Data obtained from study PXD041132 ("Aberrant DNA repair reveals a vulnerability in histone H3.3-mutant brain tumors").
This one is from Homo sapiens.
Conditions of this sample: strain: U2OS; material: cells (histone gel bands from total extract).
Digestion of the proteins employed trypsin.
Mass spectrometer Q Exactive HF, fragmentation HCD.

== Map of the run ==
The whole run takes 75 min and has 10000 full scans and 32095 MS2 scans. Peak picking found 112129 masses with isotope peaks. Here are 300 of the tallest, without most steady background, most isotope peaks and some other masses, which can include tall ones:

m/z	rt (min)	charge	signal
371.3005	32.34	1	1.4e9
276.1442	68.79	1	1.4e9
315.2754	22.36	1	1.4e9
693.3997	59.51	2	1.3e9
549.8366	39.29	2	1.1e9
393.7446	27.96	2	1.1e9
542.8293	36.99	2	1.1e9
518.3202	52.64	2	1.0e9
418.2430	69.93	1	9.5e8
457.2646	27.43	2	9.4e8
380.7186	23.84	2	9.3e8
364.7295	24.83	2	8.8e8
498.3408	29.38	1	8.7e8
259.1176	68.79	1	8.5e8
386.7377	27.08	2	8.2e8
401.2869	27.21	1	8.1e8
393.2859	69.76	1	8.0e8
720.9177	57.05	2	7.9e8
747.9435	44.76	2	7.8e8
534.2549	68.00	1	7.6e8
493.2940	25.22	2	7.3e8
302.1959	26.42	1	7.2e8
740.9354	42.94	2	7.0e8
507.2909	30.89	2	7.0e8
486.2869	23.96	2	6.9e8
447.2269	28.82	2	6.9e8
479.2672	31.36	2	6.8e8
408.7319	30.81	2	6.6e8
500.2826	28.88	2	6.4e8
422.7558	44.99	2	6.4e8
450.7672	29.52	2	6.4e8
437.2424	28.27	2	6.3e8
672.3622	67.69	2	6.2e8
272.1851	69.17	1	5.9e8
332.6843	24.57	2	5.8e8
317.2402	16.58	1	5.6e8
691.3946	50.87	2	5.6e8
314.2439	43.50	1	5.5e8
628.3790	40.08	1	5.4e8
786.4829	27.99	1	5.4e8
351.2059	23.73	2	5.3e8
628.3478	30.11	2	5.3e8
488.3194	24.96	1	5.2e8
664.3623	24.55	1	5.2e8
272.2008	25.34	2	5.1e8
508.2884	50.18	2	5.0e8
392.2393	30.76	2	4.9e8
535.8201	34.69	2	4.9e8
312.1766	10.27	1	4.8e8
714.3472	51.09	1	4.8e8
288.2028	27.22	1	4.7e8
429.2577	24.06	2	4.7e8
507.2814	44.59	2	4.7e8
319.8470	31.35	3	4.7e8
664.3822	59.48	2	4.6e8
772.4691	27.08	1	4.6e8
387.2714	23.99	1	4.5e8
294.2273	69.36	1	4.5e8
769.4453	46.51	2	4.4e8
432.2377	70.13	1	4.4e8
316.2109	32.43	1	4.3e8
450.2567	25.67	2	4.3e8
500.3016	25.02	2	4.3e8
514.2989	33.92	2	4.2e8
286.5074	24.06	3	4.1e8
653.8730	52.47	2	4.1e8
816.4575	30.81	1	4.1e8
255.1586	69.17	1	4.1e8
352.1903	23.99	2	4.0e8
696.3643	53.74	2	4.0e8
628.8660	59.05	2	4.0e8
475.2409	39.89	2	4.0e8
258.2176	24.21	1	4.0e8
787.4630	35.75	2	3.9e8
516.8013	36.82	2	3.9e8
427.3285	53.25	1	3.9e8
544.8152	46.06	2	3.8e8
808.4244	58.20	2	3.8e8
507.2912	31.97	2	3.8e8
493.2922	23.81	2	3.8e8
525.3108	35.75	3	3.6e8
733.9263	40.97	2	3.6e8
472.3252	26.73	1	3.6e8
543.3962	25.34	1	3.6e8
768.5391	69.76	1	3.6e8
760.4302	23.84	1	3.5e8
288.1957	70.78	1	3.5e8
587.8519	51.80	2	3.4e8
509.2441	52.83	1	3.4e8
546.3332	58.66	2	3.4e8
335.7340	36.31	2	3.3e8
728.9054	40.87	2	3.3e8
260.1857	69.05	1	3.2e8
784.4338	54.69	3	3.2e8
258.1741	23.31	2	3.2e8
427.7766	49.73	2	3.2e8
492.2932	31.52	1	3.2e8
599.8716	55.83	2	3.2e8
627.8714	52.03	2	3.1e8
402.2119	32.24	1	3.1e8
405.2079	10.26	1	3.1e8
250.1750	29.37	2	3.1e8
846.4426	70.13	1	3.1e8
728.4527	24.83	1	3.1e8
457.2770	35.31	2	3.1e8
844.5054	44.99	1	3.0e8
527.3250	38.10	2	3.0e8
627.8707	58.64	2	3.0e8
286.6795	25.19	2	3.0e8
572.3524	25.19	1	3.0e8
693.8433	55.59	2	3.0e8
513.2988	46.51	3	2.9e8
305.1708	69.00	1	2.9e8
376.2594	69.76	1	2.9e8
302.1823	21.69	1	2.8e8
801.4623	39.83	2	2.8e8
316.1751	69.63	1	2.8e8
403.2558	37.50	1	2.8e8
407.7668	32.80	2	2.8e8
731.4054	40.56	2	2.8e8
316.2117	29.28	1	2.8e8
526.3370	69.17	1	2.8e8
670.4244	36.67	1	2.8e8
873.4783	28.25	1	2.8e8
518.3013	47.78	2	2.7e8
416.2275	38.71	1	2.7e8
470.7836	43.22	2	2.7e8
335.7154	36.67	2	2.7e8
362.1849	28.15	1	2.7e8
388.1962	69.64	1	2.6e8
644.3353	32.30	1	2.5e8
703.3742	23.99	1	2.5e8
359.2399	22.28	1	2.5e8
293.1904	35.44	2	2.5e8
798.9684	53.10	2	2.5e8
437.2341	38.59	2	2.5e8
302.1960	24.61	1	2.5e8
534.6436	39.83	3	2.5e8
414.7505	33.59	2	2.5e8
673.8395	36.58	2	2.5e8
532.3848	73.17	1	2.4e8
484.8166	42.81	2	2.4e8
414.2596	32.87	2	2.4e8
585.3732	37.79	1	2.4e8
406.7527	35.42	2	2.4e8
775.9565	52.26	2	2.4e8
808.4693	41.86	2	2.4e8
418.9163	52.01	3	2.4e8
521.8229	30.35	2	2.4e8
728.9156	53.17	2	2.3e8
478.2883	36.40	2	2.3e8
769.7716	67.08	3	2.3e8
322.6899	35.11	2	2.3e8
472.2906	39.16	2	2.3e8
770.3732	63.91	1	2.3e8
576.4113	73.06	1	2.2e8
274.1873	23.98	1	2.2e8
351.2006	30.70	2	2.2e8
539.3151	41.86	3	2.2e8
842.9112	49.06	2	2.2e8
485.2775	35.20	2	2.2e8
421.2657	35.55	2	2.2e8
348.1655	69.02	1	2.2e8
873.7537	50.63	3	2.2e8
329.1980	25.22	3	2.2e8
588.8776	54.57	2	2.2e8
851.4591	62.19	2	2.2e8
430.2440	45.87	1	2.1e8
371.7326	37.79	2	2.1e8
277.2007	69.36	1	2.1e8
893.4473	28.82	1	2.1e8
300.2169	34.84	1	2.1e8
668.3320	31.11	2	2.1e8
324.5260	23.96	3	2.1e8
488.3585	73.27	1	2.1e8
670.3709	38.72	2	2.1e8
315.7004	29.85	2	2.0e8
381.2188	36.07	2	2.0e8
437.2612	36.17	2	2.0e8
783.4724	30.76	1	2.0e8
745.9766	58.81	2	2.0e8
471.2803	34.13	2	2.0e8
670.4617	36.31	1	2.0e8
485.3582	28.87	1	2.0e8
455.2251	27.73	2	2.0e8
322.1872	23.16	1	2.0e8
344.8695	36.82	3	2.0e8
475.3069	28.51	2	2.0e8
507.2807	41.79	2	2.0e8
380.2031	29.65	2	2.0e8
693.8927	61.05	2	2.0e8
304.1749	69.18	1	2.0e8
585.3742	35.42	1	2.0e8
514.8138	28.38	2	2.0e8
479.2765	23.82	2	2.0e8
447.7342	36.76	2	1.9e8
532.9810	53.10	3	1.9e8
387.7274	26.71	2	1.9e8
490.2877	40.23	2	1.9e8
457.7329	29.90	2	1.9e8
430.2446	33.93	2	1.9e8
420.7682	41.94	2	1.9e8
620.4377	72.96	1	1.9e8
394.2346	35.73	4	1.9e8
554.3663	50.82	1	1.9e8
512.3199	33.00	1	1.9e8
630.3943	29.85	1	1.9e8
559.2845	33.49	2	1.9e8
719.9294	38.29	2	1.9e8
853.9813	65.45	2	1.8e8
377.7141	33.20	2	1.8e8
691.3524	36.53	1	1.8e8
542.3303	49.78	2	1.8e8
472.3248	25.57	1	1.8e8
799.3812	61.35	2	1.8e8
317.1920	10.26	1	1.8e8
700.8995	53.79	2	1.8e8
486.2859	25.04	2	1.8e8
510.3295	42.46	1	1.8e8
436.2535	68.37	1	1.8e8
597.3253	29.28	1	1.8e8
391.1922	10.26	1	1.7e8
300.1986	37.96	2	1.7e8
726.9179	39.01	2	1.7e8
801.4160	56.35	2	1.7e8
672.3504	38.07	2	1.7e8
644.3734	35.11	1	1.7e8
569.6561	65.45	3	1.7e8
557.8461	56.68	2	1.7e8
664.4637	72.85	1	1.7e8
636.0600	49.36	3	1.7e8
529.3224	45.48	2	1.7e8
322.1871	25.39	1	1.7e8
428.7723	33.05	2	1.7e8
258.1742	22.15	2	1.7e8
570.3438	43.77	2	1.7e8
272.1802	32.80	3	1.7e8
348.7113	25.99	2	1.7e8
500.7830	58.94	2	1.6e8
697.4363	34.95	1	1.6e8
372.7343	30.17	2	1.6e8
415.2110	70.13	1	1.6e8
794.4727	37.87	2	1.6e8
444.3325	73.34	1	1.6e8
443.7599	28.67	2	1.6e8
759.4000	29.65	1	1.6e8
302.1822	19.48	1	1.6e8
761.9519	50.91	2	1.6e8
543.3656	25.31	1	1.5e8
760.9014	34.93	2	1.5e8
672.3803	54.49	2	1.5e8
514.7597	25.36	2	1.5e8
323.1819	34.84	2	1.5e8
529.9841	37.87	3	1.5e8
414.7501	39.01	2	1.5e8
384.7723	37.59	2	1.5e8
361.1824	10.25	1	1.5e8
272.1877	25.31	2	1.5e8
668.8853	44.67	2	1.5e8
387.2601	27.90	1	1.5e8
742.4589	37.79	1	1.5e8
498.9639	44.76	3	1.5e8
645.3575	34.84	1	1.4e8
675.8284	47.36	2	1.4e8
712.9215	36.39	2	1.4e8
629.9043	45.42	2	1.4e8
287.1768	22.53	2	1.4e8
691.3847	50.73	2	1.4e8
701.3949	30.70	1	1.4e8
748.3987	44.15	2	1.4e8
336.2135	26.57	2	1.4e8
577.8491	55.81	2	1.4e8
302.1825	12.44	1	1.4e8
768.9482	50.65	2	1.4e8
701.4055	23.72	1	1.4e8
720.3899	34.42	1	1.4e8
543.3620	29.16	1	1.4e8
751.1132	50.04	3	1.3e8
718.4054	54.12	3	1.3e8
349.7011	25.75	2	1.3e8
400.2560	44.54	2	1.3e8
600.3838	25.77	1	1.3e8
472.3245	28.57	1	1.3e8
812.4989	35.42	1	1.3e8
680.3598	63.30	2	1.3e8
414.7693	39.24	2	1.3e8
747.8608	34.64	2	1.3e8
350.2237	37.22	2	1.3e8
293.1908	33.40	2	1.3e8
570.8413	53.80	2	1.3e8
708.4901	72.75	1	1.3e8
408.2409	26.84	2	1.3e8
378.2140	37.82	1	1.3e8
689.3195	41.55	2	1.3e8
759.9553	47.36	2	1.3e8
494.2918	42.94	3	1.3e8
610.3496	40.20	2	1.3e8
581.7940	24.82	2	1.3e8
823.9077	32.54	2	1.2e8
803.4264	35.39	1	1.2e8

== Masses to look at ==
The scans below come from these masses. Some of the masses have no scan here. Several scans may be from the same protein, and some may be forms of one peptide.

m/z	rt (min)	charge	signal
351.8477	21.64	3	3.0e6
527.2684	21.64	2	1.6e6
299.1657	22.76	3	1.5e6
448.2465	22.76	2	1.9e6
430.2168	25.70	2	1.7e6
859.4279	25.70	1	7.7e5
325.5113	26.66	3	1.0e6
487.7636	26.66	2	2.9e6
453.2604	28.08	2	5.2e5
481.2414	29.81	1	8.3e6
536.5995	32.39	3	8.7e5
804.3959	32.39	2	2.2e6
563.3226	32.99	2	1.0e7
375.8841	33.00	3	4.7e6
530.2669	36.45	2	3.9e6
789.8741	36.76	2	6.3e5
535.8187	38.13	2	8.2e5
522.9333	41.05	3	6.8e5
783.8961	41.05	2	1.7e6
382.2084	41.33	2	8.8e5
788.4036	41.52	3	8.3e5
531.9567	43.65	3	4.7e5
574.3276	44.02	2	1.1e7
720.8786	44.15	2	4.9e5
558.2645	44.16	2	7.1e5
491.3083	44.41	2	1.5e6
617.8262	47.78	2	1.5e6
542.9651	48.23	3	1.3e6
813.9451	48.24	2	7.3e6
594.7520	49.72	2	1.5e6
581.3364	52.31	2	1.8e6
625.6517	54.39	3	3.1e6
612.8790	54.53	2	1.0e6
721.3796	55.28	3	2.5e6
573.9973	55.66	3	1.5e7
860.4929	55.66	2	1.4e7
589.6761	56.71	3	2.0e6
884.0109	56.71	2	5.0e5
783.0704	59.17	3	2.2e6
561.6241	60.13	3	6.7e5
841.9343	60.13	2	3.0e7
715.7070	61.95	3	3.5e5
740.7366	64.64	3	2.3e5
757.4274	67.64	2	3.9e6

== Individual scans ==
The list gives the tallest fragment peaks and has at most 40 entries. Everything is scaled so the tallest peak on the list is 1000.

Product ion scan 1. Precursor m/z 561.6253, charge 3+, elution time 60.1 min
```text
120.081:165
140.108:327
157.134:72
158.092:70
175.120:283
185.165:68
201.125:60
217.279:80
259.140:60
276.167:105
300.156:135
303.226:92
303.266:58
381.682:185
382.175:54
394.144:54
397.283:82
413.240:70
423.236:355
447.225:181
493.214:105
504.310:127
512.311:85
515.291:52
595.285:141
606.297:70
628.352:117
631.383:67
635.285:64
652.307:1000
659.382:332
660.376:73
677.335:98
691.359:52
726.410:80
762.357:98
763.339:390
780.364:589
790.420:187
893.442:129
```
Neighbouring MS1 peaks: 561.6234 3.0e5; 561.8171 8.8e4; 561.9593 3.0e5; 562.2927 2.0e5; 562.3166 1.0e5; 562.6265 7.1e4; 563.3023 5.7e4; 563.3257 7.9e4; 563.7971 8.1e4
Plausible peptides: {"VIK[+56.0262]DFMIQGGDFTR": "85%"}
Protein: Peptidyl-prolyl cis-trans isomerase B (PPIB, P23284)
Annotation:
ion	m/z
y6	652.307
y7	780.364
y7-NH3	763.339
y3	423.236
b5	659.382
y1	175.120
b6	790.420
y7-H2O²⁺	381.682
y8²⁺	447.225
immonium F	120.081
y5	595.285
K[+56.0262]D internal	300.156
y8	893.442
y2	276.167
y7-H2O	762.357
b4	512.311
b3	397.283
y1-NH3	158.092
IK[+56.0262]D internal	413.240
a2	185.165
a5	631.383
y6-NH3	635.285
y2-NH3	259.140
DFM internal	394.144
y7-NH3²⁺	382.175

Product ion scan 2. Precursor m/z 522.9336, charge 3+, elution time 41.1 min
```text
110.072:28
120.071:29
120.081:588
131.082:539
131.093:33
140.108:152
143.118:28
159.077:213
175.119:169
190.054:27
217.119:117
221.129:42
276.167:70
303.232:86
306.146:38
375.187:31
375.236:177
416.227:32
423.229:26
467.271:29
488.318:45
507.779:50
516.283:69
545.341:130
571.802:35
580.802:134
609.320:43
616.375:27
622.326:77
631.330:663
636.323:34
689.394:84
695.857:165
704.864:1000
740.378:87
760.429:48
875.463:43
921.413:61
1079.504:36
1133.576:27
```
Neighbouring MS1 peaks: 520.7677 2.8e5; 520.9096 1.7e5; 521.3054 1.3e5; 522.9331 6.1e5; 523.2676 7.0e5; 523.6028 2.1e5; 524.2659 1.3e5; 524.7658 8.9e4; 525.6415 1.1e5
Plausible peptides: {"SAFTERDAGSGLVTR": "99%"}
Protein: Chitobiosyldiphosphodolichol beta-mannosyltransferase (ALG1, Q9BT22)
Annotation:
ion	m/z
y13²⁺	704.864
y12²⁺	631.330
immonium F	120.081
a2	131.082
b2	159.077
y3	375.236
y1	175.119
y13-H2O²⁺	695.857
y11²⁺	580.802
y5	545.341
y14²⁺	740.378
y7	689.394
y12-H2O²⁺	622.326
y2	276.167
y10²⁺	516.283
y8	760.429
y4	488.318
y9	875.463
b3	306.146
y11-H2O²⁺	571.802

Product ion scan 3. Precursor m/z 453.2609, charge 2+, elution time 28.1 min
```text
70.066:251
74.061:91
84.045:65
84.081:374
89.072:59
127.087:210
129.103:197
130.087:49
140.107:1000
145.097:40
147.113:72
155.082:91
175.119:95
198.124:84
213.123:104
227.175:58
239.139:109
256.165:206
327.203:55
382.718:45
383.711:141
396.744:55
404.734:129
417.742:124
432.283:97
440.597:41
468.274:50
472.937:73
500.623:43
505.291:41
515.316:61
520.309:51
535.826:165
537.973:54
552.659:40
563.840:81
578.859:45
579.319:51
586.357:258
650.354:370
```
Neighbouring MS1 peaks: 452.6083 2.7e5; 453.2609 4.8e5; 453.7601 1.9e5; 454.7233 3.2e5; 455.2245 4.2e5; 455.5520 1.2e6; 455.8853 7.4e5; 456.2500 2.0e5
Plausible peptides: {"AK[+56.0262]AM[+15.9949]K[+56.0262]TK": "90%"}
Protein: Heterogeneous nuclear ribonucleoprotein D0 (HNRNPD, Q14103)
Annotation:
ion	m/z
immonium K-NH3	84.081
y5	650.354
y5-CH4SO	586.357
b2	256.165
y1-H2O	129.103
y6²⁺	417.742
b2-NH3	239.139
y3	432.283
immonium T	74.061
y1	147.113
y4-CH4SO	515.316
b3	327.203
y4	579.319
y1-NH3	130.087

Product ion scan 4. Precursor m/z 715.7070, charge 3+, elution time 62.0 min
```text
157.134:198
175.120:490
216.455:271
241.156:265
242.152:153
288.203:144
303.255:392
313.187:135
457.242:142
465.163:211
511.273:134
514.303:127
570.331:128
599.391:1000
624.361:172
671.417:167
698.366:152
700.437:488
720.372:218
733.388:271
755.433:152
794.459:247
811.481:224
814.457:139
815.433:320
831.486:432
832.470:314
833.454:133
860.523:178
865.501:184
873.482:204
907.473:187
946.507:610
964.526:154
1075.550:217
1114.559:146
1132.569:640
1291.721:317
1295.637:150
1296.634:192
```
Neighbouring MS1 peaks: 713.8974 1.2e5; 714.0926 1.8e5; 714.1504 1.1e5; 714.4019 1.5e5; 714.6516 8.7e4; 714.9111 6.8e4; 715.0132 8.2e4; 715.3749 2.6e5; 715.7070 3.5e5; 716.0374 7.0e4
Plausible peptides: {"K[+56.0262]GNTLYVYGEDM[+15.9949]TPTLLR via the M+2 peak": "30%", "[+56.0262]-KGNTLYVYGEDM[+15.9949]TPTLLR via the M+2 peak": "10%"}
The peaks do not settle the modification site.
Protein: Negative elongation factor E (NELFE, P18615), if the peptide is right
Annotation for the leading candidate:
ion	m/z
y5	599.391
y1	175.120
y6	700.437
b7-NH3	815.433
b7	832.470
b6	733.388
YGED internal	465.163
a1	157.134
b11	1296.634
b2	242.152
y2	288.203
b4	457.242
b7-H2O	814.457
b5	570.331

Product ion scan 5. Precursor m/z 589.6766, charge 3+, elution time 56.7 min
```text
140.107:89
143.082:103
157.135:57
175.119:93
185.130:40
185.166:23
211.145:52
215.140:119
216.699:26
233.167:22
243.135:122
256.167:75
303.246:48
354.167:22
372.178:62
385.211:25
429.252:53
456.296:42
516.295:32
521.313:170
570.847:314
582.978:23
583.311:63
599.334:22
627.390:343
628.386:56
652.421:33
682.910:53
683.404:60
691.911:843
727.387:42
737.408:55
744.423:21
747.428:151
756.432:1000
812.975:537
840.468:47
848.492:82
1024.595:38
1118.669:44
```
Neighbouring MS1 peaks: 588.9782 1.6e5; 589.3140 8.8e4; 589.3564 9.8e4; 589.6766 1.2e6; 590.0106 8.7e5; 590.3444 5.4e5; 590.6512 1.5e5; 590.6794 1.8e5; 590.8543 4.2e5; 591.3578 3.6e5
Plausible peptides: {"AALEELVK[+56.0262]LQGERVR": "90%"}
Protein: Histidine--tRNA ligase, cytoplasmic (HARS1, P12081)
Annotation:
ion	m/z
y12²⁺	756.432
y11²⁺	691.911
y13²⁺	812.975
y10²⁺	627.390
y9²⁺	570.847
y8²⁺	521.313
b13²⁺	747.428
LE internal	243.135
LE-CO internal	215.140
b2	143.082
y1	175.119
y14²⁺	848.492
b3	256.167
LEE internal	372.178
y11-NH3²⁺	683.404
AL-CO internal	157.135
y7²⁺	429.252
y11-H2O²⁺	682.910
y7-NH3	840.468
y6-NH3	727.387
AL internal	185.130
y8-NH3	1024.595
b4	385.211
LEE-H2O internal	354.167
y5-NH3	599.334

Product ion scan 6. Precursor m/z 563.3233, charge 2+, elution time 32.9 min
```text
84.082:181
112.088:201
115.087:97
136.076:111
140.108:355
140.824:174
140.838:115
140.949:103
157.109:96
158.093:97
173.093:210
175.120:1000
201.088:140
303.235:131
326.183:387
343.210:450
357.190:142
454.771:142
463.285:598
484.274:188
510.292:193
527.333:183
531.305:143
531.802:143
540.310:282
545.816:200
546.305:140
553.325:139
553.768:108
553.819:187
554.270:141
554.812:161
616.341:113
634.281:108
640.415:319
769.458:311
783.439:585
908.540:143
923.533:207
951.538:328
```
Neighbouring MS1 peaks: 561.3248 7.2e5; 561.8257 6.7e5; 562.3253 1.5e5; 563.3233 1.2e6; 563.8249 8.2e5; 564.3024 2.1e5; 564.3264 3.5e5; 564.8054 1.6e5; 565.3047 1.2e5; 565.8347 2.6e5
Plausible peptides: {"AERELK[+56.0262]PAR": "90%"}
Protein: ATP synthase F(1) complex subunit gamma, mitochondrial (ATP5F1C, P36542)
Annotation:
ion	m/z
y1	175.120
y7²⁺	463.285
b6	783.439
y3	343.210
y3-NH3	326.183
b8	951.538
y5	640.415
y6	769.458
a2	173.093
a8	923.533
immonium R-NH3	112.088
y4	527.333
precursor-NH3²⁺	554.812
y7-NH3	908.540
y7-NH3²⁺	454.771
b3	357.190
b2	201.088
y1-NH3	158.093
y1-H2O	157.109

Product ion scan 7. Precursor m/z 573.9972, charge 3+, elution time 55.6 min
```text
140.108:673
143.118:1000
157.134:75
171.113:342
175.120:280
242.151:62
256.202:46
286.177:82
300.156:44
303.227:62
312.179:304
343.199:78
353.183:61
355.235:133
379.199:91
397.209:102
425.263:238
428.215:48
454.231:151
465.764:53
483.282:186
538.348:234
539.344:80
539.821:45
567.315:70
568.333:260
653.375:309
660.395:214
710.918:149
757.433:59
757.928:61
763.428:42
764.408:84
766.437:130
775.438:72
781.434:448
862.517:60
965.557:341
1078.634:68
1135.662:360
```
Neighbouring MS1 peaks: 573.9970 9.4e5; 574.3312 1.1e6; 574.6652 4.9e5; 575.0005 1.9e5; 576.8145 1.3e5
Plausible peptides: {"GLETK[+56.0262]GIK[+56.0262]QDLIHR": "90%"}
Protein: SAP domain-containing ribonucleoprotein (SARNP, P82979)
Annotation:
ion	m/z
a2	143.118
y6	781.434
y9	1135.662
b2	171.113
y7	965.557
y5	653.375
y2	312.179
y1	175.120
y9²⁺	568.333
y3	425.263
y4	538.348
y10²⁺	660.395
y7²⁺	483.282
y11²⁺	710.918
K[+56.0262]GI internal	355.235
y12-H2O²⁺	766.437
y6-NH3	764.408
TK[+56.0262] internal	286.177
TK[+56.0262]G internal	343.199
y12²⁺	775.438
b5-H2O	567.315
y8	1078.634
K[+56.0262]G internal	242.151
K[+56.0262]QD internal	428.215
y8²⁺	539.821
b3	300.156
y6-H2O	763.428

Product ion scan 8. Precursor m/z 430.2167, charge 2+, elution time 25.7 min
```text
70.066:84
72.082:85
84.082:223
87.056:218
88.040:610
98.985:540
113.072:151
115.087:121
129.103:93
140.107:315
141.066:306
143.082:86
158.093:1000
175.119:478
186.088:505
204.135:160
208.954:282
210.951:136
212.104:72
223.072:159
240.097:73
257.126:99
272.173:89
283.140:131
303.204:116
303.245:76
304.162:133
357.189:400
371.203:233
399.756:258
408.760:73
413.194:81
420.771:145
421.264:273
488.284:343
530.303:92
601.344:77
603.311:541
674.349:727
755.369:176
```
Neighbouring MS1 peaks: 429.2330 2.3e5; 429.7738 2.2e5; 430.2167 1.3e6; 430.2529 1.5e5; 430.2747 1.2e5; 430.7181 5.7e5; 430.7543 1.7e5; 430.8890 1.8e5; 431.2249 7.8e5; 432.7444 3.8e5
Plausible peptides: {"NAADK[+56.0262]ER": "90%"}
Protein: Golgi phosphoprotein 3 (GOLPH3, Q9H4A6)
Annotation:
ion	m/z
a2	158.093
y5	674.349
immonium D	88.040
y4	603.311
b2	186.088
y1	175.119
y3	488.284
a1	87.056
y2	304.162
AA-CO internal	115.087
b3	257.126
AA internal	143.082
b3-NH3	240.097

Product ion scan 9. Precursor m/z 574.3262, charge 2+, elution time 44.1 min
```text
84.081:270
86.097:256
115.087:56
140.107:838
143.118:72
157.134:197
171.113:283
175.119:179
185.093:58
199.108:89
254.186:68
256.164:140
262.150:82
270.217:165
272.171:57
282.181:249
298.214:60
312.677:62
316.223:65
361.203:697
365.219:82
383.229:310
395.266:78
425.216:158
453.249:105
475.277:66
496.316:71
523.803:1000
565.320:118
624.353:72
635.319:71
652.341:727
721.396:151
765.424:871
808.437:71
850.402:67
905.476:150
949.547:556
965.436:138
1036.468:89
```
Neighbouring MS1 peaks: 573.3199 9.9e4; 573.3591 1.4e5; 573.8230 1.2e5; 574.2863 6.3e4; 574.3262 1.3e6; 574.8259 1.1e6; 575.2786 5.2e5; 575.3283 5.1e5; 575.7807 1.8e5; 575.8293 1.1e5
Plausible peptides: {"TPK[+56.0262]IQVYSR": "90%"}
Protein: Beta-2-microglobulin (B2M, P61769)
Annotation:
ion	m/z
y8²⁺	523.803
y6	765.424
y5	652.341
y7	949.547
b3	383.229
a2	171.113
immonium L/I	86.097
PK[+56.0262] internal	282.181
y1	175.119
K[+56.0262]I-CO internal	270.217
y3	425.216
precursor-H2O²⁺	565.320
b2	199.108
b3-H2O	365.219
y2	262.150
PK[+56.0262]I internal	395.266
y5-NH3	635.319
b4	496.316
PK[+56.0262]-CO internal	254.186
y7²⁺	475.277
K[+56.0262]I internal	298.214

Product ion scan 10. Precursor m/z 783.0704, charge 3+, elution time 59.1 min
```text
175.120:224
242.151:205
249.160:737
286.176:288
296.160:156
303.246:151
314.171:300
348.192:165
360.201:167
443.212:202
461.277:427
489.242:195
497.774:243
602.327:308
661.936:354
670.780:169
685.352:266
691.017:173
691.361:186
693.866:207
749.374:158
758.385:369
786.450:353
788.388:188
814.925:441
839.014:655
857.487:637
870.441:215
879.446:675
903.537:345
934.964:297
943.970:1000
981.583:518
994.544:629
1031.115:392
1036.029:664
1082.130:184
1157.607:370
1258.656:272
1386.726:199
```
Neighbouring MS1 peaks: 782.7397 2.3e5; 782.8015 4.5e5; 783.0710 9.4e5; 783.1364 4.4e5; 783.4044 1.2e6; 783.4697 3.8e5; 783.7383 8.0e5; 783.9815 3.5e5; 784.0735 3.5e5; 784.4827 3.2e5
Plausible peptides: {"LYK[+56.0262]EELEQTYHAK[+56.0262]LENAR": "90%"}
Protein: Lamin-B1 (LMNB1, P20700)
Annotation:
ion	m/z
y15²⁺	943.970
a2	249.160
y14²⁺	879.446
y16²⁺	1036.029
y7	857.487
y8	994.544
y13²⁺	814.925
b3	461.277
y9	1157.607
y12²⁺	758.385
y6	786.450
y5	602.327
K[+56.0262]E internal	314.171
y15-H2O²⁺	934.964
K[+56.0262]E-CO internal	286.176
y10	1258.656
y11-NH3²⁺	685.352
y8²⁺	497.774
y1	175.120
y14-H2O²⁺	870.441
y11²⁺	693.866
K[+56.0262]EE internal	443.212
y11	1386.726
y4	489.242
y3	360.201
YK[+56.0262] internal	348.192
y12-H2O²⁺	749.374
K[+56.0262]E-H2O internal	296.160

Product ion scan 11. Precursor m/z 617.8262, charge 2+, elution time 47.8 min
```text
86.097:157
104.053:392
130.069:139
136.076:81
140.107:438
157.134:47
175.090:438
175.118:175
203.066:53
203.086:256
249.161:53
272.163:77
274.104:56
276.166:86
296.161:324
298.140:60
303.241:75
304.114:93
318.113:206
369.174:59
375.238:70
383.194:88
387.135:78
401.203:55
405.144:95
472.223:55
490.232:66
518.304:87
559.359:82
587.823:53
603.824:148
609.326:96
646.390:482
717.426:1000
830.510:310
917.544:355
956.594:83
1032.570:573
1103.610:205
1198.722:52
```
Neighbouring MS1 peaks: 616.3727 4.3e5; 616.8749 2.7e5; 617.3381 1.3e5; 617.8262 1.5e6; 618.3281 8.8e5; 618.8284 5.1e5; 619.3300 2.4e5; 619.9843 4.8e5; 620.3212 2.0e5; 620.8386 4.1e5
Plausible peptides: {"MADSLASK[+56.0262]VTR": "90%"}
Protein: BET1-like protein (BET1L, Q9NYM9)
Annotation:
ion	m/z
y6	717.426
y9	1032.570
y5	646.390
a2	175.090
immonium M	104.053
y8	917.544
y7	830.510
b2	203.086
b3	318.113
y10	1103.610
y1	175.118
immonium L/I	86.097
b4	405.144
y2	276.166
y4	559.359
b4-H2O	387.135
SK[+56.0262] internal	272.163
y3	375.238
ADS internal	274.104
DS internal	203.066

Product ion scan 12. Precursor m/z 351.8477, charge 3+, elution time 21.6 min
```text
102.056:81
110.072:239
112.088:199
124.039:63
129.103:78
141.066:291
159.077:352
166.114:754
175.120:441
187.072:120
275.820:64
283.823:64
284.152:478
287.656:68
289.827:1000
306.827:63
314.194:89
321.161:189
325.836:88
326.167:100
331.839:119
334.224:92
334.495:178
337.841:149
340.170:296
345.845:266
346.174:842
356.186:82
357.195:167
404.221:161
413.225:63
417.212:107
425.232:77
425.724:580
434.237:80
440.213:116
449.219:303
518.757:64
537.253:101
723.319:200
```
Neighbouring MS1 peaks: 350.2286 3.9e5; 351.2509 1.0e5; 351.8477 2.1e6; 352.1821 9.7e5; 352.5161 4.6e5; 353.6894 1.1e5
Plausible peptides: {"GEHRQDRR": "95%"}
Protein: RNA-binding protein FUS (FUS, P35637)
Annotation:
ion	m/z
y6³⁺	289.827
precursor-NH3³⁺	346.174
y2²⁺	166.114
y6-NH3²⁺	425.724
y1	175.120
a2	159.077
precursor-H2O³⁺	345.845
immonium H	110.072
b6	723.319
immonium R-NH3	112.088
y5-NH3²⁺	357.195
b2	187.072
b7²⁺	440.213
HRQD internal	537.253
y2-NH3	314.194
immonium E	102.056
y6²⁺	434.237
y6-H2O²⁺	425.232
y4²⁺	287.656

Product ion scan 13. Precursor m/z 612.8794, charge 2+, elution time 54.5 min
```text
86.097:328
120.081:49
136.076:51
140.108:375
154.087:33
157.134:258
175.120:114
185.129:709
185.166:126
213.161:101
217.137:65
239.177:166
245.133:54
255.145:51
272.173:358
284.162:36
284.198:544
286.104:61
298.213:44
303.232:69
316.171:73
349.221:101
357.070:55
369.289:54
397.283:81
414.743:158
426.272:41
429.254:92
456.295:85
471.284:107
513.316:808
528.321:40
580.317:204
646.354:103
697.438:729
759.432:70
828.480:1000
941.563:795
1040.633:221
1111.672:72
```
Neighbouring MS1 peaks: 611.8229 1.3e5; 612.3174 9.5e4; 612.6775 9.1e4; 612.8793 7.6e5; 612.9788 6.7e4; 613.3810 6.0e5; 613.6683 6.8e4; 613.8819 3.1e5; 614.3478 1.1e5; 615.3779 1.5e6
Plausible peptides: {"LAVLMK[+56.0262]GK[+56.0262]PR": "90%"}
Protein: Aladin (AAAS, Q9NRG9)
Annotation:
ion	m/z
y6	828.480
y4	513.316
y7	941.563
y5	697.438
b2	185.129
b3	284.198
y2	272.173
immonium L/I	86.097
a2	157.134
y8	1040.633
y6²⁺	414.743
VL-CO internal	185.166
y1	175.120
y7²⁺	471.284
y5²⁺	349.221
VL internal	213.161
LMK[+56.0262] internal	429.254
y3	456.295
b4	397.283
MK[+56.0262] internal	316.171
y9	1111.672
LM-CO internal	217.137
LM internal	245.133
a4	369.289
y2-NH3	255.145
K[+56.0262]GK[+56.0262] internal	426.272
b5	528.321

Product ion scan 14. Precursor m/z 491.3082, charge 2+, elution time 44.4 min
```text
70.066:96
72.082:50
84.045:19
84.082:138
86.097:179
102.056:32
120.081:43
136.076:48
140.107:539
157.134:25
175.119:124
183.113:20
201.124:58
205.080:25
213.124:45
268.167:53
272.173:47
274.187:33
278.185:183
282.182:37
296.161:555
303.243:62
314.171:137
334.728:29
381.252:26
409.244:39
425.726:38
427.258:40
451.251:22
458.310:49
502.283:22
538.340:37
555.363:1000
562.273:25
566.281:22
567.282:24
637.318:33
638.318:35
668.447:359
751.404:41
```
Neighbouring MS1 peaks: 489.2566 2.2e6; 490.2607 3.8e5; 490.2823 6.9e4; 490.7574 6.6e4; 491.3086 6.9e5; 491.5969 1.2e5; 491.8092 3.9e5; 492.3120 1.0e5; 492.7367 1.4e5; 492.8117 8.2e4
Plausible peptides: {"EK[+56.0262]LPK[+56.0262]VR": "90%"}
Protein: TRAF family member-associated NF-kappa-B activator (TANK, Q92844)
Annotation:
ion	m/z
y4	555.363
b2-H2O	296.161
y5	668.447
y4²⁺	278.185
immonium L/I	86.097
b2	314.171
y1	175.119
immonium P	70.066
immonium V	72.082
y3	458.310
b3	427.258
b3-H2O	409.244
PK[+56.0262] internal	282.182
y4-NH3	538.340
y2	274.187
a1	102.056
y5²⁺	334.728
PK[+56.0262]V internal	381.252
immonium E-H2O	84.045

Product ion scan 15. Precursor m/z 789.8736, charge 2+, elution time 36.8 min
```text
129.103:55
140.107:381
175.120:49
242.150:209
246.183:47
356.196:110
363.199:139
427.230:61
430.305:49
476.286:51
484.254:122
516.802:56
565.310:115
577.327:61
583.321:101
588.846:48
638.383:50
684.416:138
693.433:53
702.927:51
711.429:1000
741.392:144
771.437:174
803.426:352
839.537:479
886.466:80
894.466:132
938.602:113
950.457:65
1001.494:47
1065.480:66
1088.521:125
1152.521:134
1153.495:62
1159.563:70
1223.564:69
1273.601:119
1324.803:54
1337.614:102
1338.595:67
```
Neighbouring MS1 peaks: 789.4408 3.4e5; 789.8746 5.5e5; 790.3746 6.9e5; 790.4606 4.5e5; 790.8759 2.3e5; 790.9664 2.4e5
Plausible peptides: {"GK[+56.0262]NASDM[+15.9949]PETITSR": "90%"}
Protein: Signal peptide peptidase (HM13, Q8TCT9)
Annotation:
ion	m/z
y7	803.426
b2	242.150
y3	363.199
y10	1152.521
y10-CH4SO	1088.521
y12-CH4SO	1273.601
b3	356.196
y12	1337.614
y8-CH4SO	886.466
y11-CH4SO	1159.563
y11	1223.564
y9	1065.480
y8	950.457
y5	577.327
b4	427.230
y4	476.286
y1	175.120
y9-CH4SO	1001.494

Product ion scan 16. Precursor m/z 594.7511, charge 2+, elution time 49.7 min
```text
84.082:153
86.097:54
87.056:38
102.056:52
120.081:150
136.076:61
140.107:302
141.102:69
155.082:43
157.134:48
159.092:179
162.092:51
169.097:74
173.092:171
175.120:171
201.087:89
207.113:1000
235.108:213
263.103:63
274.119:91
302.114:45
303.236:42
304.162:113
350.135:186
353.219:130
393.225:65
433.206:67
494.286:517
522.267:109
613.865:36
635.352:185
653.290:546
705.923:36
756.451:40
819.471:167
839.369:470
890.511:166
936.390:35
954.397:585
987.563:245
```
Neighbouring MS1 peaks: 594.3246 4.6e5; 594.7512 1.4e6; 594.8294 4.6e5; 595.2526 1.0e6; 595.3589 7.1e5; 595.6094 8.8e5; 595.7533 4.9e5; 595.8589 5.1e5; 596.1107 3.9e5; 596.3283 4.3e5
Plausible peptides: {"SFDWGYEER": "99%"}
Protein: Negative elongation factor E (NELFE, P18615)
Annotation:
ion	m/z
a2	207.113
y7	954.397
y5	653.290
y6	839.369
b2	235.108
b3	350.135
immonium W	159.092
y1	175.120
immonium F	120.081
y2	304.162
DW-CO internal	274.119
y3	433.206
FD internal	263.103
immonium Y	136.076
immonium E	102.056
DW internal	302.114
y7-H2O	936.390

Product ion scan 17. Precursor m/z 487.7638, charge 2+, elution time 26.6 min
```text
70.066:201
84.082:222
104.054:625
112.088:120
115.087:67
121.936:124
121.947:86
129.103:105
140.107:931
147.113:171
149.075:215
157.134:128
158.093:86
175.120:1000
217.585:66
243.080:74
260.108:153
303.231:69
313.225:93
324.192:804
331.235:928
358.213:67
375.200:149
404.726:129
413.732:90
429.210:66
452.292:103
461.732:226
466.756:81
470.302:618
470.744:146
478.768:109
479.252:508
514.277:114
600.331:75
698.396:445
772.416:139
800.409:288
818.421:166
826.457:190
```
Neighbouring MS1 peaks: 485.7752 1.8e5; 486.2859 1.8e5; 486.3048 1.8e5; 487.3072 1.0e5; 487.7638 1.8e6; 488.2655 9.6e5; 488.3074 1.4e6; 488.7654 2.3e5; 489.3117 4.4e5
Plausible peptides: {"MQK[+56.0262]RAER": "90%"}
Protein: SAP domain-containing ribonucleoprotein (SARNP, P82979)
Annotation:
ion	m/z
y1	175.120
immonium M	104.054
precursor-NH3²⁺	479.252
y5-NH3	698.396
b6	800.409
y6-NH3	826.457
b2	260.108
y3	375.200
a6	772.416
immonium R-NH3	112.088
y4-NH3	514.277
y6-NH3²⁺	413.732
y1-NH3	158.093
b4	600.331
b2-NH3	243.080
y5²⁺	358.213

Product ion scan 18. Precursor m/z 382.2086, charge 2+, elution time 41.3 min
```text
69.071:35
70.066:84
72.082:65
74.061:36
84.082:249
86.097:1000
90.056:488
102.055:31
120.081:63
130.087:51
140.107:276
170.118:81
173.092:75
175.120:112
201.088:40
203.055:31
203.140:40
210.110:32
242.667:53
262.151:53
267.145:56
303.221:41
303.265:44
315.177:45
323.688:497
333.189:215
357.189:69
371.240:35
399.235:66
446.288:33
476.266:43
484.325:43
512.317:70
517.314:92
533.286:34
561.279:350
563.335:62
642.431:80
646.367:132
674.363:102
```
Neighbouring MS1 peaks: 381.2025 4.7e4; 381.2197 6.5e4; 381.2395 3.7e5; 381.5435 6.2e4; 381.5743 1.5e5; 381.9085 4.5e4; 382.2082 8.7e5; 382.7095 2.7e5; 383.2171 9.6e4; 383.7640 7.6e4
Plausible peptides: {"AERFGIA": "80%"}
Protein: SAP domain-containing ribonucleoprotein (SARNP, P82979), if the peptide is right
Annotation:
ion	m/z
immonium L/I	86.097
y1	90.056
b5	561.279
a6	646.367
b6	674.363
a2	173.092
b3	357.189
immonium F	120.081
y5	563.335
b2	201.088
y2	203.140
a5	533.286
immonium E	102.055

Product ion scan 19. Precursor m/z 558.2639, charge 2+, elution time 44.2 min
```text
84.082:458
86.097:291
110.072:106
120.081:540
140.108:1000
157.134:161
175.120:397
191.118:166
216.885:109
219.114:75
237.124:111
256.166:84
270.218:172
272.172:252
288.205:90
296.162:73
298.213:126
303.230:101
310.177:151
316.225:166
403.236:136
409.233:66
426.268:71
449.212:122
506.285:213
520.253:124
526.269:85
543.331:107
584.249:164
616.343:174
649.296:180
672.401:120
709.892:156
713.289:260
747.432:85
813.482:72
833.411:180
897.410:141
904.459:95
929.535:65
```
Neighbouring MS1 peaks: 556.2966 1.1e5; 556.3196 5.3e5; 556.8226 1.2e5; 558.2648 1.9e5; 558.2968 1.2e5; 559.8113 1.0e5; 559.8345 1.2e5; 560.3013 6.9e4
Plausible peptides: {"FAK[+56.0262]EFM[+15.9949]DR": "90%"}
Protein: Trifunctional purine biosynthetic protein adenosine-3 (GART, P22102)
Annotation:
ion	m/z
immonium F	120.081
y1	175.120
y5	713.289
y5-CH4SO	649.296
a2	191.118
y4	584.249
y6	897.410
b3	403.236
y4-CH4SO	520.253
y6²⁺	449.212
y7-CH4SO	904.459
precursor-CH4SO²⁺	526.269
b2	219.114

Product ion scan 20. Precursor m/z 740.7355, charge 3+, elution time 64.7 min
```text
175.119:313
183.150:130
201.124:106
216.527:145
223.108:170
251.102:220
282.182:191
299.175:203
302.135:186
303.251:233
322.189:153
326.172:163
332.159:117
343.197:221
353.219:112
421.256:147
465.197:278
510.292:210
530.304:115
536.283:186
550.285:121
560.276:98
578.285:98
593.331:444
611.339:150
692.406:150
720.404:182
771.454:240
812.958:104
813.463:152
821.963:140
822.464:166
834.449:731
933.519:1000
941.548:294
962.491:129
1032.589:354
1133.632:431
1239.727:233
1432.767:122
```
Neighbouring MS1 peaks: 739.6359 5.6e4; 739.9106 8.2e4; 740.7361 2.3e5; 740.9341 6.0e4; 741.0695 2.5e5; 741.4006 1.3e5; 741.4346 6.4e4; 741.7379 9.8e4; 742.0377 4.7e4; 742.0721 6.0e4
Plausible peptides: {"YSVDIPLDK[+56.0262]TVVNK[+56.0262]DVFR": "90%"}
Protein: Large ribosomal subunit protein eL27 (RPL27, P61353)
Annotation:
ion	m/z
y7	933.519
y6	834.449
y9	1133.632
y8	1032.589
y1	175.119
b4	465.197
b2	251.102
PLDK[+56.0262] internal	510.292
y4	536.283
SVD internal	302.135
y5	720.404
a2	223.108
y13²⁺ M+1	822.464
DIP internal	326.172
y2	322.189
y13-H2O²⁺ M+1	813.463
PLDK[+56.0262]T internal	611.339
y3	421.256
y13²⁺	821.963
y11	1432.767
a5	550.285
b3-H2O	332.159
TV internal	201.124
y13-H2O²⁺	812.958
b5-H2O	560.276
b5	578.285

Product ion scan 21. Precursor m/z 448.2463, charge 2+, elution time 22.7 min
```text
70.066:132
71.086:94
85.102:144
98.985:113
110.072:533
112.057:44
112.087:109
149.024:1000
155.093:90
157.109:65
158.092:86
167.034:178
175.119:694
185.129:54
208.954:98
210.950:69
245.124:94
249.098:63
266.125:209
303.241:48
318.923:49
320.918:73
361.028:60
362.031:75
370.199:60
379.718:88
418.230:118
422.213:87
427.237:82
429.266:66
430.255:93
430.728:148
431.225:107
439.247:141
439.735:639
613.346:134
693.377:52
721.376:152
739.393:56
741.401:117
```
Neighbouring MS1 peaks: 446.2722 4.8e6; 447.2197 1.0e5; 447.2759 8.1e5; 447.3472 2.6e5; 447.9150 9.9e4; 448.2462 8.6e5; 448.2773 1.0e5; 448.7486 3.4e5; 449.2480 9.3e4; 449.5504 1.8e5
Plausible peptides: {"HQARVER": "85%"}
Protein: Hsp90 co-chaperone Cdc37 (CDC37, Q16543)
Annotation:
ion	m/z
y1	175.119
precursor-NH3²⁺	439.735
immonium H	110.072
b2	266.125
b6	721.376
precursor-H2O²⁺	439.247
y5-NH3	613.346
y6-NH3	741.401
immonium R-NH3	112.087
y6²⁺	379.718
y1-NH3	158.092
y1-H2O	157.109
b2-NH3	249.098
a6	693.377

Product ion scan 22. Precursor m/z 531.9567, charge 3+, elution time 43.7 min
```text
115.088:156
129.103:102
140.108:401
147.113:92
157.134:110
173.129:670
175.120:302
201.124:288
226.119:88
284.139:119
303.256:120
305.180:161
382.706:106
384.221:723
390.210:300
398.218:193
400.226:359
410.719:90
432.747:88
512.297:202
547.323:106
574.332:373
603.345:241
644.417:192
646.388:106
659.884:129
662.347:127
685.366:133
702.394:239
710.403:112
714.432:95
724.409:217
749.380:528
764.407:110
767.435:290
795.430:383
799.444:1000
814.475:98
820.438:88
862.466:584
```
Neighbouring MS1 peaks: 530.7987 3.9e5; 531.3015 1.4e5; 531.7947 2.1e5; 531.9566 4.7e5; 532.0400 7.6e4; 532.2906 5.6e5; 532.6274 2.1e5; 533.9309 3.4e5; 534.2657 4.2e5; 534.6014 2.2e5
Plausible peptides: {"GGGRK[+56.0262]PWPQK[+56.0262]GTGR": "85%"}
Protein: Large ribosomal subunit protein uL4m (MRPL4, Q9BYD3)
Annotation:
ion	m/z
y7	799.444
b7	795.430
y5	574.332
y7²⁺	400.226
y1	175.120
y4	390.210
a7	767.435
y6	702.394
b5	512.297
b7²⁺	398.218
b6²⁺	305.180
y6-NH3	685.366

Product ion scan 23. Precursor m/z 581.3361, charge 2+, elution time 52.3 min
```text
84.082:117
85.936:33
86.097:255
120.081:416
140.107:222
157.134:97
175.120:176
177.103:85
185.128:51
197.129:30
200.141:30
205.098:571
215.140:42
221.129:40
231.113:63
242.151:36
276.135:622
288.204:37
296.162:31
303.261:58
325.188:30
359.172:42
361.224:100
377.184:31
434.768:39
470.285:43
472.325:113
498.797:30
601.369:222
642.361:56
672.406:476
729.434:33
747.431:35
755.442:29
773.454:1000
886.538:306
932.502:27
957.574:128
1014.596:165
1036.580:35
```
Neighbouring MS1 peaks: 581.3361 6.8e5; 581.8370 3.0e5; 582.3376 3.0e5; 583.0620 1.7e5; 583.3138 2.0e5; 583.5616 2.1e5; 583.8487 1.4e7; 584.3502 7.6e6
Plausible peptides: {"FGALTAEK[+56.0262]LR": "90%"}
Protein: Acyl-protein thioesterase 2 (LYPLA2, O95372)
Annotation:
ion	m/z
y6	773.454
b3	276.135
b2	205.098
y5	672.406
immonium F	120.081
y7	886.538
immonium L/I	86.097
y4	601.369
y1	175.120
y9	1014.596
y8	957.574
y3	472.325
AL-CO internal	157.134
a2	177.103
AL internal	185.128
y8-H2O²⁺	470.285
LT internal	215.140
y7-H2O²⁺	434.768
y2	288.204
GAL internal	242.151
LT-H2O internal	197.129
y9-H2O²⁺	498.797
y6-H2O	755.442

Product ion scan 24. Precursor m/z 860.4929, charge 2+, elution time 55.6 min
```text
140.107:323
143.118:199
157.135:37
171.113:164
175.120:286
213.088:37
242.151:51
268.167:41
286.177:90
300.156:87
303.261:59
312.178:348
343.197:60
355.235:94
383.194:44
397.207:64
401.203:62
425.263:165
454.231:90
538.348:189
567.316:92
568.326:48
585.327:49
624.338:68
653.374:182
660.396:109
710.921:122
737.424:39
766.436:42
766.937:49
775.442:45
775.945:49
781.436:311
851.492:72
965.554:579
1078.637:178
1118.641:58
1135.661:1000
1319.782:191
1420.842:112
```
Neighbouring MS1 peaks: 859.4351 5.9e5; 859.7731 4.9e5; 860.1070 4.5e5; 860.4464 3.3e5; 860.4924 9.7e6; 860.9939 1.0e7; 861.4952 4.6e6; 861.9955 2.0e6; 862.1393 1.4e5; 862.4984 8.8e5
Same neutral mass as scan 7, at another charge and at about the same time. Recurring here: scan 7's y6, y7, y8, y9, y9²⁺, y10²⁺, y11²⁺ and y12²⁺.
Plausible peptides: {"GLETK[+56.0262]GIK[+56.0262]QDLIHR": "90%"}
Protein: SAP domain-containing ribonucleoprotein (SARNP, P82979)
Annotation:
ion	m/z
y9	1135.661
y7	965.554
y2	312.178
y6	781.436
y1	175.120
a2	143.118
y10	1319.782
y4	538.348
y5	653.374
y8	1078.637
y3	425.263
b2	171.113
y11²⁺	710.921
y11	1420.842
y10²⁺	660.396
K[+56.0262]GI internal	355.235
b5-H2O	567.316
TK[+56.0262] internal	286.177
b3	300.156
precursor-H2O²⁺	851.492
b6-H2O	624.338
b4	401.203
TK[+56.0262]G internal	343.197
y9-NH3	1118.641
K[+56.0262]G internal	242.151
b5	585.327
y12²⁺ M+1	775.945
y12-NH3²⁺	766.937
y9²⁺	568.326
y12²⁺	775.442
b4-H2O	383.194
y12-H2O²⁺	766.436
TK[+56.0262]-H2O internal	268.167
b7-H2O	737.424

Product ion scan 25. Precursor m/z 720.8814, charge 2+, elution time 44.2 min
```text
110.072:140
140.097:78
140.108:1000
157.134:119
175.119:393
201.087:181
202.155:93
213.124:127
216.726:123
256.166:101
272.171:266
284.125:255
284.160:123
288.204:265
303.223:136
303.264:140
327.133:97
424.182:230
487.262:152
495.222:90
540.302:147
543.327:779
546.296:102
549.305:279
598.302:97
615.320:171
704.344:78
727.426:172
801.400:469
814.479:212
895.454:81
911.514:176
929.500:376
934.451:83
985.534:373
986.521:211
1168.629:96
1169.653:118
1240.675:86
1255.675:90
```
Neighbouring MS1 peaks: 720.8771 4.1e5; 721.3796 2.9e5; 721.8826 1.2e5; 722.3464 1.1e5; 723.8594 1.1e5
Plausible peptides: {"AEAK[+56.0262]K[+56.0262]WQNTPR": "90%"}
Protein: Nucleoporin p58/p45 (NUP58, Q9BVL2)
Annotation:
ion	m/z
y6	801.400
y1	175.119
y7	985.534
y2	272.171
b2	201.087
y5	615.320
y4	487.262
y8	1169.653
y5-NH3	598.302
y9	1240.675

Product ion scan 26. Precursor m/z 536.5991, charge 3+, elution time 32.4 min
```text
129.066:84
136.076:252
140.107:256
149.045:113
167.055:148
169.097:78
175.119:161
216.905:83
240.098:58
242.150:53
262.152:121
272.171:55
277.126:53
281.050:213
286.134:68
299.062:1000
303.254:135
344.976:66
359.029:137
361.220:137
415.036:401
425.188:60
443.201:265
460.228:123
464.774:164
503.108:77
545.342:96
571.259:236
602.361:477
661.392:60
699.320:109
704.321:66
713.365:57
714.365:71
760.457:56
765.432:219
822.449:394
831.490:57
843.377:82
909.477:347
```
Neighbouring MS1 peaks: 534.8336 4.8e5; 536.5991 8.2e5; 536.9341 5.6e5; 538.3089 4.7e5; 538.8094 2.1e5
Plausible peptides: {"GRGGDQQSGYGK[+56.0262]VSR": "90%"}
Protein: a variant or close relative of Heterogeneous nuclear ribonucleoprotein D0 (HNRNPD, Q14103)
Annotation:
ion	m/z
y5	602.361
y7	822.449
y8	909.477
b5	443.201
immonium Y	136.076
b6	571.259
y6	765.432
y1	175.119
y3	361.220
y2	262.152
b7	699.320
y4	545.342
b9	843.377
b6²⁺	286.134
b5-H2O	425.188
b6-H2O²⁺	277.126
GK[+56.0262] internal	242.150

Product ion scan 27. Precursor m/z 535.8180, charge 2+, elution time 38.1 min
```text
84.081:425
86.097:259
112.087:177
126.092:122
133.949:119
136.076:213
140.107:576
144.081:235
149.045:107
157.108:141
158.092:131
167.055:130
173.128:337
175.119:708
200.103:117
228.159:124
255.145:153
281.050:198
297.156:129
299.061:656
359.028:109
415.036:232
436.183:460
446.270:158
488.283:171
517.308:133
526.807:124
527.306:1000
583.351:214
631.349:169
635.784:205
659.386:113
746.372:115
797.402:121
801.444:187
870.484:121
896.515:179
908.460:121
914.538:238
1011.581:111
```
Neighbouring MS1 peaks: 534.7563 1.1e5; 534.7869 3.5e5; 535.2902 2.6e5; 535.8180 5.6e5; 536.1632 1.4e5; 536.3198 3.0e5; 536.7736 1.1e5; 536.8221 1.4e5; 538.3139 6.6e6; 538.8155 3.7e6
Plausible peptides: {"RLLAEK[+56.0262]ER": "90%"}
Protein: Prelamin-A/C (LMNA, P02545)
Annotation:
ion	m/z
precursor-NH3²⁺	527.306
y1	175.119
immonium L/I	86.097
y7	914.538
b5	583.351
y6	801.444
b7	896.515
immonium R-NH3	112.087
y3	488.283
y1-H2O	157.108
y1-NH3	158.092
precursor-H2O²⁺	526.807

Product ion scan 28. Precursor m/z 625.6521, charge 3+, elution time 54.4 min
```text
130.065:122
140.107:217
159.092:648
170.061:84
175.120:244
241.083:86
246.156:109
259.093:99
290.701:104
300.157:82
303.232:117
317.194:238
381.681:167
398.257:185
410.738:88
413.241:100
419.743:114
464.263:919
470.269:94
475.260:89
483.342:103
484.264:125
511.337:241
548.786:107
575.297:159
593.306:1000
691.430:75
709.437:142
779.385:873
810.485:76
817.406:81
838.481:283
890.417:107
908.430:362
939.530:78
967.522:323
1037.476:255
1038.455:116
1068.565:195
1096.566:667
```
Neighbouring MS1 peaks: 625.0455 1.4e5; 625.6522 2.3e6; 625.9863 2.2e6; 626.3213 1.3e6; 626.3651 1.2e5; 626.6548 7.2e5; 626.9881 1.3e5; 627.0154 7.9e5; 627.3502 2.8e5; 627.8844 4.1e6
Plausible peptides: {"GK[+56.0262]RLPTEEEWEFAAR": "90%"}
Protein: Inactive C-alpha-formylglycine-generating enzyme 2 (SUMF2, Q8NBJ7)
Annotation:
ion	m/z
y5	593.306
y4	464.263
y6	779.385
b9	1096.566
immonium W	159.092
y7	908.430
b8	967.522
b7	838.481
y8	1037.476
y1	175.120
b4	511.337
y3	317.194
a9	1068.565
b3	398.257
y6-NH3²⁺	381.681
y5-H2O	575.297
b6	709.437
b8²⁺	484.264
b7²⁺	419.743
y2	246.156
b9²⁺	548.786
y7-H2O	890.417
a4	483.342
EE internal	259.093
b8-H2O²⁺	475.260
b7-H2O²⁺	410.738
EE-H2O internal	241.083
y13²⁺	817.406
a8	939.530
a7	810.485
b6-H2O	691.430

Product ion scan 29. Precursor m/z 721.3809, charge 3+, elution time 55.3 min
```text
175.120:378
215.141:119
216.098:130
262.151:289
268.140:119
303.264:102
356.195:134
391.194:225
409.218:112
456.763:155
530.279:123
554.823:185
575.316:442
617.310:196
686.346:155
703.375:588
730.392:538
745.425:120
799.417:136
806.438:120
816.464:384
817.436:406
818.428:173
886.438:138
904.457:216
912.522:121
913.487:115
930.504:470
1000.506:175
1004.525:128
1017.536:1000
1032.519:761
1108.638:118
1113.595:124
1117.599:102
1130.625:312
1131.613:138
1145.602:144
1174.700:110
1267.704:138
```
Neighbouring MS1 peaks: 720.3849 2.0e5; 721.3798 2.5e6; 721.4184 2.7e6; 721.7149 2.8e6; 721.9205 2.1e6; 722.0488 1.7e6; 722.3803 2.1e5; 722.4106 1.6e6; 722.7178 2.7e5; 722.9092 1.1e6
Plausible peptides: {"MRIESLSSQLSNLQK[+56.0262]ESR": "90%"}
Protein: Lamin-B1 (LMNB1, P20700)
Annotation:
ion	m/z
y8	1017.536
b9	1032.519
y5	703.375
b6	730.392
y7	930.504
y4	575.316
b7	817.436
y6	816.464
y1	175.120
y9	1130.625
y2	262.151
y3	391.194
b8	904.457
b5	617.310
y8-NH3	1000.506
y5-NH3	686.346
b10	1145.602
b8-H2O	886.438
b7-H2O	799.417
NLQ internal	356.195
SQ internal	216.098
a9	1004.525
y9-NH3	1113.595
b4	530.279
y7-NH3	913.487
b7²⁺	409.218

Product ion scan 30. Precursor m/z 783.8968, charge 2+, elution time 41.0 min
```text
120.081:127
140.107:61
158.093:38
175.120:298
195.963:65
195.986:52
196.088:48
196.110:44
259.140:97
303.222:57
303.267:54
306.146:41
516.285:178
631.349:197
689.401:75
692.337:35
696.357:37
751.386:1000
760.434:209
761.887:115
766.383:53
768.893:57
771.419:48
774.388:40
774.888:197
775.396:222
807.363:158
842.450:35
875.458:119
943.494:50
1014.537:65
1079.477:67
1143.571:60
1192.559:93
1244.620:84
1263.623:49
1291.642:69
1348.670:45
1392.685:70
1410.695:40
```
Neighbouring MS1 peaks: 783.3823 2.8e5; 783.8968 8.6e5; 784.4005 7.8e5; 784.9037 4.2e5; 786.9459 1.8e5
Same neutral mass as scan 2, at another charge and at about the same time. Recurring here: scan 2's b3, y1, y7, y8, y9 and y10²⁺.
Plausible peptides: {"SAFTERDAGSGLVTR": "99%"}
Protein: Chitobiosyldiphosphodolichol beta-mannosyltransferase (ALG1, Q9BT22)
Annotation:
ion	m/z
y1	175.120
precursor-NH3²⁺	775.396
y8	760.434
precursor-H2O²⁺	774.888
y10²⁺	516.285
b7	807.363
immonium F	120.081
y9	875.458
y2-NH3	259.140
b12	1192.559
y12-NH3	1244.620
y7	689.401
b14	1392.685
b13	1291.642
b11	1079.477
y10-NH3	1014.537
y11-NH3	1143.571
b3	306.146
y1-NH3	158.093
y13-NH3²⁺	696.357
b6	692.337

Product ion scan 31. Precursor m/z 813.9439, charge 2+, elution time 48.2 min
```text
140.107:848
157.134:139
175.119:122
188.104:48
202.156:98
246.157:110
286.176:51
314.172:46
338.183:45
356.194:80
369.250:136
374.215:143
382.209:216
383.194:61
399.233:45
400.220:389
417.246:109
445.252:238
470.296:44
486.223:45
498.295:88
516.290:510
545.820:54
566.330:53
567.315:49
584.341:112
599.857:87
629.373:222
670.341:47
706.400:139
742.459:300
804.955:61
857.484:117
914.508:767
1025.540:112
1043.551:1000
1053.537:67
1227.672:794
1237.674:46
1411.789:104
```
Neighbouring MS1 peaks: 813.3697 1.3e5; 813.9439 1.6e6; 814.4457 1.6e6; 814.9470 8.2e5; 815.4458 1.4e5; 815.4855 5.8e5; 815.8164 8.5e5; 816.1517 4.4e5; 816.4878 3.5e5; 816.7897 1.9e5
Plausible peptides: {"NTK[+56.0262]K[+56.0262]EGDLIAAQAR": "90%"}
Protein: Prelamin-A/C (LMNA, P02545)
Annotation:
ion	m/z
y10	1043.551
y11	1227.672
y9	914.508
y5	516.290
b3	400.220
y7	742.459
y4	445.252
y6	629.373
b3-H2O	382.209
y3	374.215
y12²⁺	706.400
K[+56.0262]K[+56.0262] internal	369.250
y1	175.119
y8	857.484
y10-H2O	1025.540
b4	584.341
y2	246.157
y12	1411.789
K[+56.0262]K[+56.0262]E internal	498.295
b3-NH3	383.194
b4-H2O	566.330
TK[+56.0262] internal	286.176
b4-NH3	567.315
a2	188.104
K[+56.0262]E internal	314.172
K[+56.0262]EGD internal	486.223
TK[+56.0262]K[+56.0262] internal	470.296

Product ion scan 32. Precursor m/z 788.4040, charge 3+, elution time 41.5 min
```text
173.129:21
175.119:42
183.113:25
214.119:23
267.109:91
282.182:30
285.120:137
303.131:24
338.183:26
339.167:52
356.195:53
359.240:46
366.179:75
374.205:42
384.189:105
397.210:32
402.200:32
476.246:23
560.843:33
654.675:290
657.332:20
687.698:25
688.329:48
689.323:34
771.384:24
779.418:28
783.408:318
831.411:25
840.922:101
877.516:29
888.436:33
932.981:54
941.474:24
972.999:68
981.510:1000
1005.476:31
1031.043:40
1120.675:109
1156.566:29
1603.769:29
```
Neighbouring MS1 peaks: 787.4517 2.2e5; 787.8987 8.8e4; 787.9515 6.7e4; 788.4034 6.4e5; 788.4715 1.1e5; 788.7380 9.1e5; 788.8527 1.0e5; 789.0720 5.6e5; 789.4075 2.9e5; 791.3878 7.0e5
Plausible peptides: {"GGSTVPK[+56.0262]DGPVRPQNAEEEK[+56.0262]R": "40%"}
Protein: Zinc transporter SLC39A7 (SLC39A7, Q92504), if the peptide is right
Annotation:
ion	m/z
y16²⁺	981.510
y13²⁺	783.408
b4-H2O	285.120
b5-H2O	384.189
y14²⁺	840.922
y16-NH3²⁺	972.999
y15²⁺	932.981
y2	359.240
y1	175.119
a5	374.205
y17²⁺	1031.043
b5	402.200
PK[+56.0262]D internal	397.210
PK[+56.0262] internal	282.182
y9	1156.566
b4	303.131

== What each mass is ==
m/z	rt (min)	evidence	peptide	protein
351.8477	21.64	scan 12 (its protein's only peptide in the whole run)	GEHRQDRR	FUS (rests on one peptide)
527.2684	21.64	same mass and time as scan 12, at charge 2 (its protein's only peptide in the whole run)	GEHRQDRR	FUS (rests on one peptide)
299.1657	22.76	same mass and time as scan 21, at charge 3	HQARVER	CDC37
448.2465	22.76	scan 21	HQARVER	CDC37
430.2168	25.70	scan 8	NAADK[+56.0262]ER	GOLPH3
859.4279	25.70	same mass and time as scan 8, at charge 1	NAADK[+56.0262]ER	GOLPH3
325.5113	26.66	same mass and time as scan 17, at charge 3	MQK[+56.0262]RAER	SARNP
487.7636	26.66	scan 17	MQK[+56.0262]RAER	SARNP
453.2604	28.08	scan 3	AK[+56.0262]AM[+15.9949]K[+56.0262]TK	HNRNPD
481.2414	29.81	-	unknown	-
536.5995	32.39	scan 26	GRGGDQQSGYGK[+56.0262]VSR	a variant or close relative of HNRNPD
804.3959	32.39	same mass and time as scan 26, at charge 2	GRGGDQQSGYGK[+56.0262]VSR	a variant or close relative of HNRNPD
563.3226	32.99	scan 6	AERELK[+56.0262]PAR	ATP5F1C
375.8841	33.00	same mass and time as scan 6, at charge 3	AERELK[+56.0262]PAR	ATP5F1C
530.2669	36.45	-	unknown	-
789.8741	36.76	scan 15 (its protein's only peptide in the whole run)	GK[+56.0262]NASDM[+15.9949]PETITSR	HM13 (rests on one peptide)
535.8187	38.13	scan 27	RLLAEK[+56.0262]ER	LMNA
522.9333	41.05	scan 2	SAFTERDAGSGLVTR	ALG1
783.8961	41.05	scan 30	SAFTERDAGSGLVTR	ALG1
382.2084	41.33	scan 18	AERFGIA (uncertain)	SARNP, if the peptide is right
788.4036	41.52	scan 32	GGSTVPK[+56.0262]DGPVRPQNAEEEK[+56.0262]R (only a guess)	SLC39A7, if the peptide is right
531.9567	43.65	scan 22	GGGRK[+56.0262]PWPQK[+56.0262]GTGR	MRPL4
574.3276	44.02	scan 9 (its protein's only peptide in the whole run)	TPK[+56.0262]IQVYSR	B2M (rests on one peptide)
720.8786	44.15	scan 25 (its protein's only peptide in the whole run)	AEAK[+56.0262]K[+56.0262]WQNTPR	NUP58 (rests on one peptide)
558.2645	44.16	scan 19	FAK[+56.0262]EFM[+15.9949]DR	GART
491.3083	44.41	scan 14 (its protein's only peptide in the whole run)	EK[+56.0262]LPK[+56.0262]VR	TANK (rests on one peptide)
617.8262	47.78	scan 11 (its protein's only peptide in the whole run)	MADSLASK[+56.0262]VTR	BET1L (rests on one peptide)
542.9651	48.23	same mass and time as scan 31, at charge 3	NTK[+56.0262]K[+56.0262]EGDLIAAQAR	LMNA
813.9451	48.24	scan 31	NTK[+56.0262]K[+56.0262]EGDLIAAQAR	LMNA
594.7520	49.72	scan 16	SFDWGYEER	NELFE
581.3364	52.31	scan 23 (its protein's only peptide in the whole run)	FGALTAEK[+56.0262]LR	LYPLA2 (rests on one peptide)
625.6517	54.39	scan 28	GK[+56.0262]RLPTEEEWEFAAR	SUMF2
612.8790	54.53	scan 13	LAVLMK[+56.0262]GK[+56.0262]PR	AAAS
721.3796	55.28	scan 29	MRIESLSSQLSNLQK[+56.0262]ESR	LMNB1
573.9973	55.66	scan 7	GLETK[+56.0262]GIK[+56.0262]QDLIHR	SARNP
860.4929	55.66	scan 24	GLETK[+56.0262]GIK[+56.0262]QDLIHR	SARNP
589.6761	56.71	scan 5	AALEELVK[+56.0262]LQGERVR	HARS1
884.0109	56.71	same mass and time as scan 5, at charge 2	AALEELVK[+56.0262]LQGERVR	HARS1
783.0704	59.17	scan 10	LYK[+56.0262]EELEQTYHAK[+56.0262]LENAR	LMNB1
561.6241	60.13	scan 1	VIK[+56.0262]DFMIQGGDFTR	PPIB
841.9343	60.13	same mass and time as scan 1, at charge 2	VIK[+56.0262]DFMIQGGDFTR	PPIB
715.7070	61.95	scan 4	K[+56.0262]GNTLYVYGEDM[+15.9949]TPTLLR via the M+2 peak (only a guess)	NELFE, if the peptide is right
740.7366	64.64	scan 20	YSVDIPLDK[+56.0262]TVVNK[+56.0262]DVFR	RPL27
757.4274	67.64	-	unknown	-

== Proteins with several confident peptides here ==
- Scans 3 and 26: 2 peptides of Heterogeneous nuclear ribonucleoprotein D0 (HNRNPD, Q14103) or of its close relatives.
- Scans 7, 17 and 24: 2 peptides of SAP domain-containing ribonucleoprotein (SARNP, P82979). These scans cover residues 24-37 and 103-109 of its 210 residues. Scan 18 may belong here too.
- Scans 10 and 29: 2 peptides of Lamin-B1 (LMNB1, P20700). These scans cover residues 259-276 and 298-315 of its 586 residues.
- Scans 27 and 31: 2 peptides of Prelamin-A/C (LMNA, P02545). These scans cover residues 120-133 and 336-343 of its 664 residues.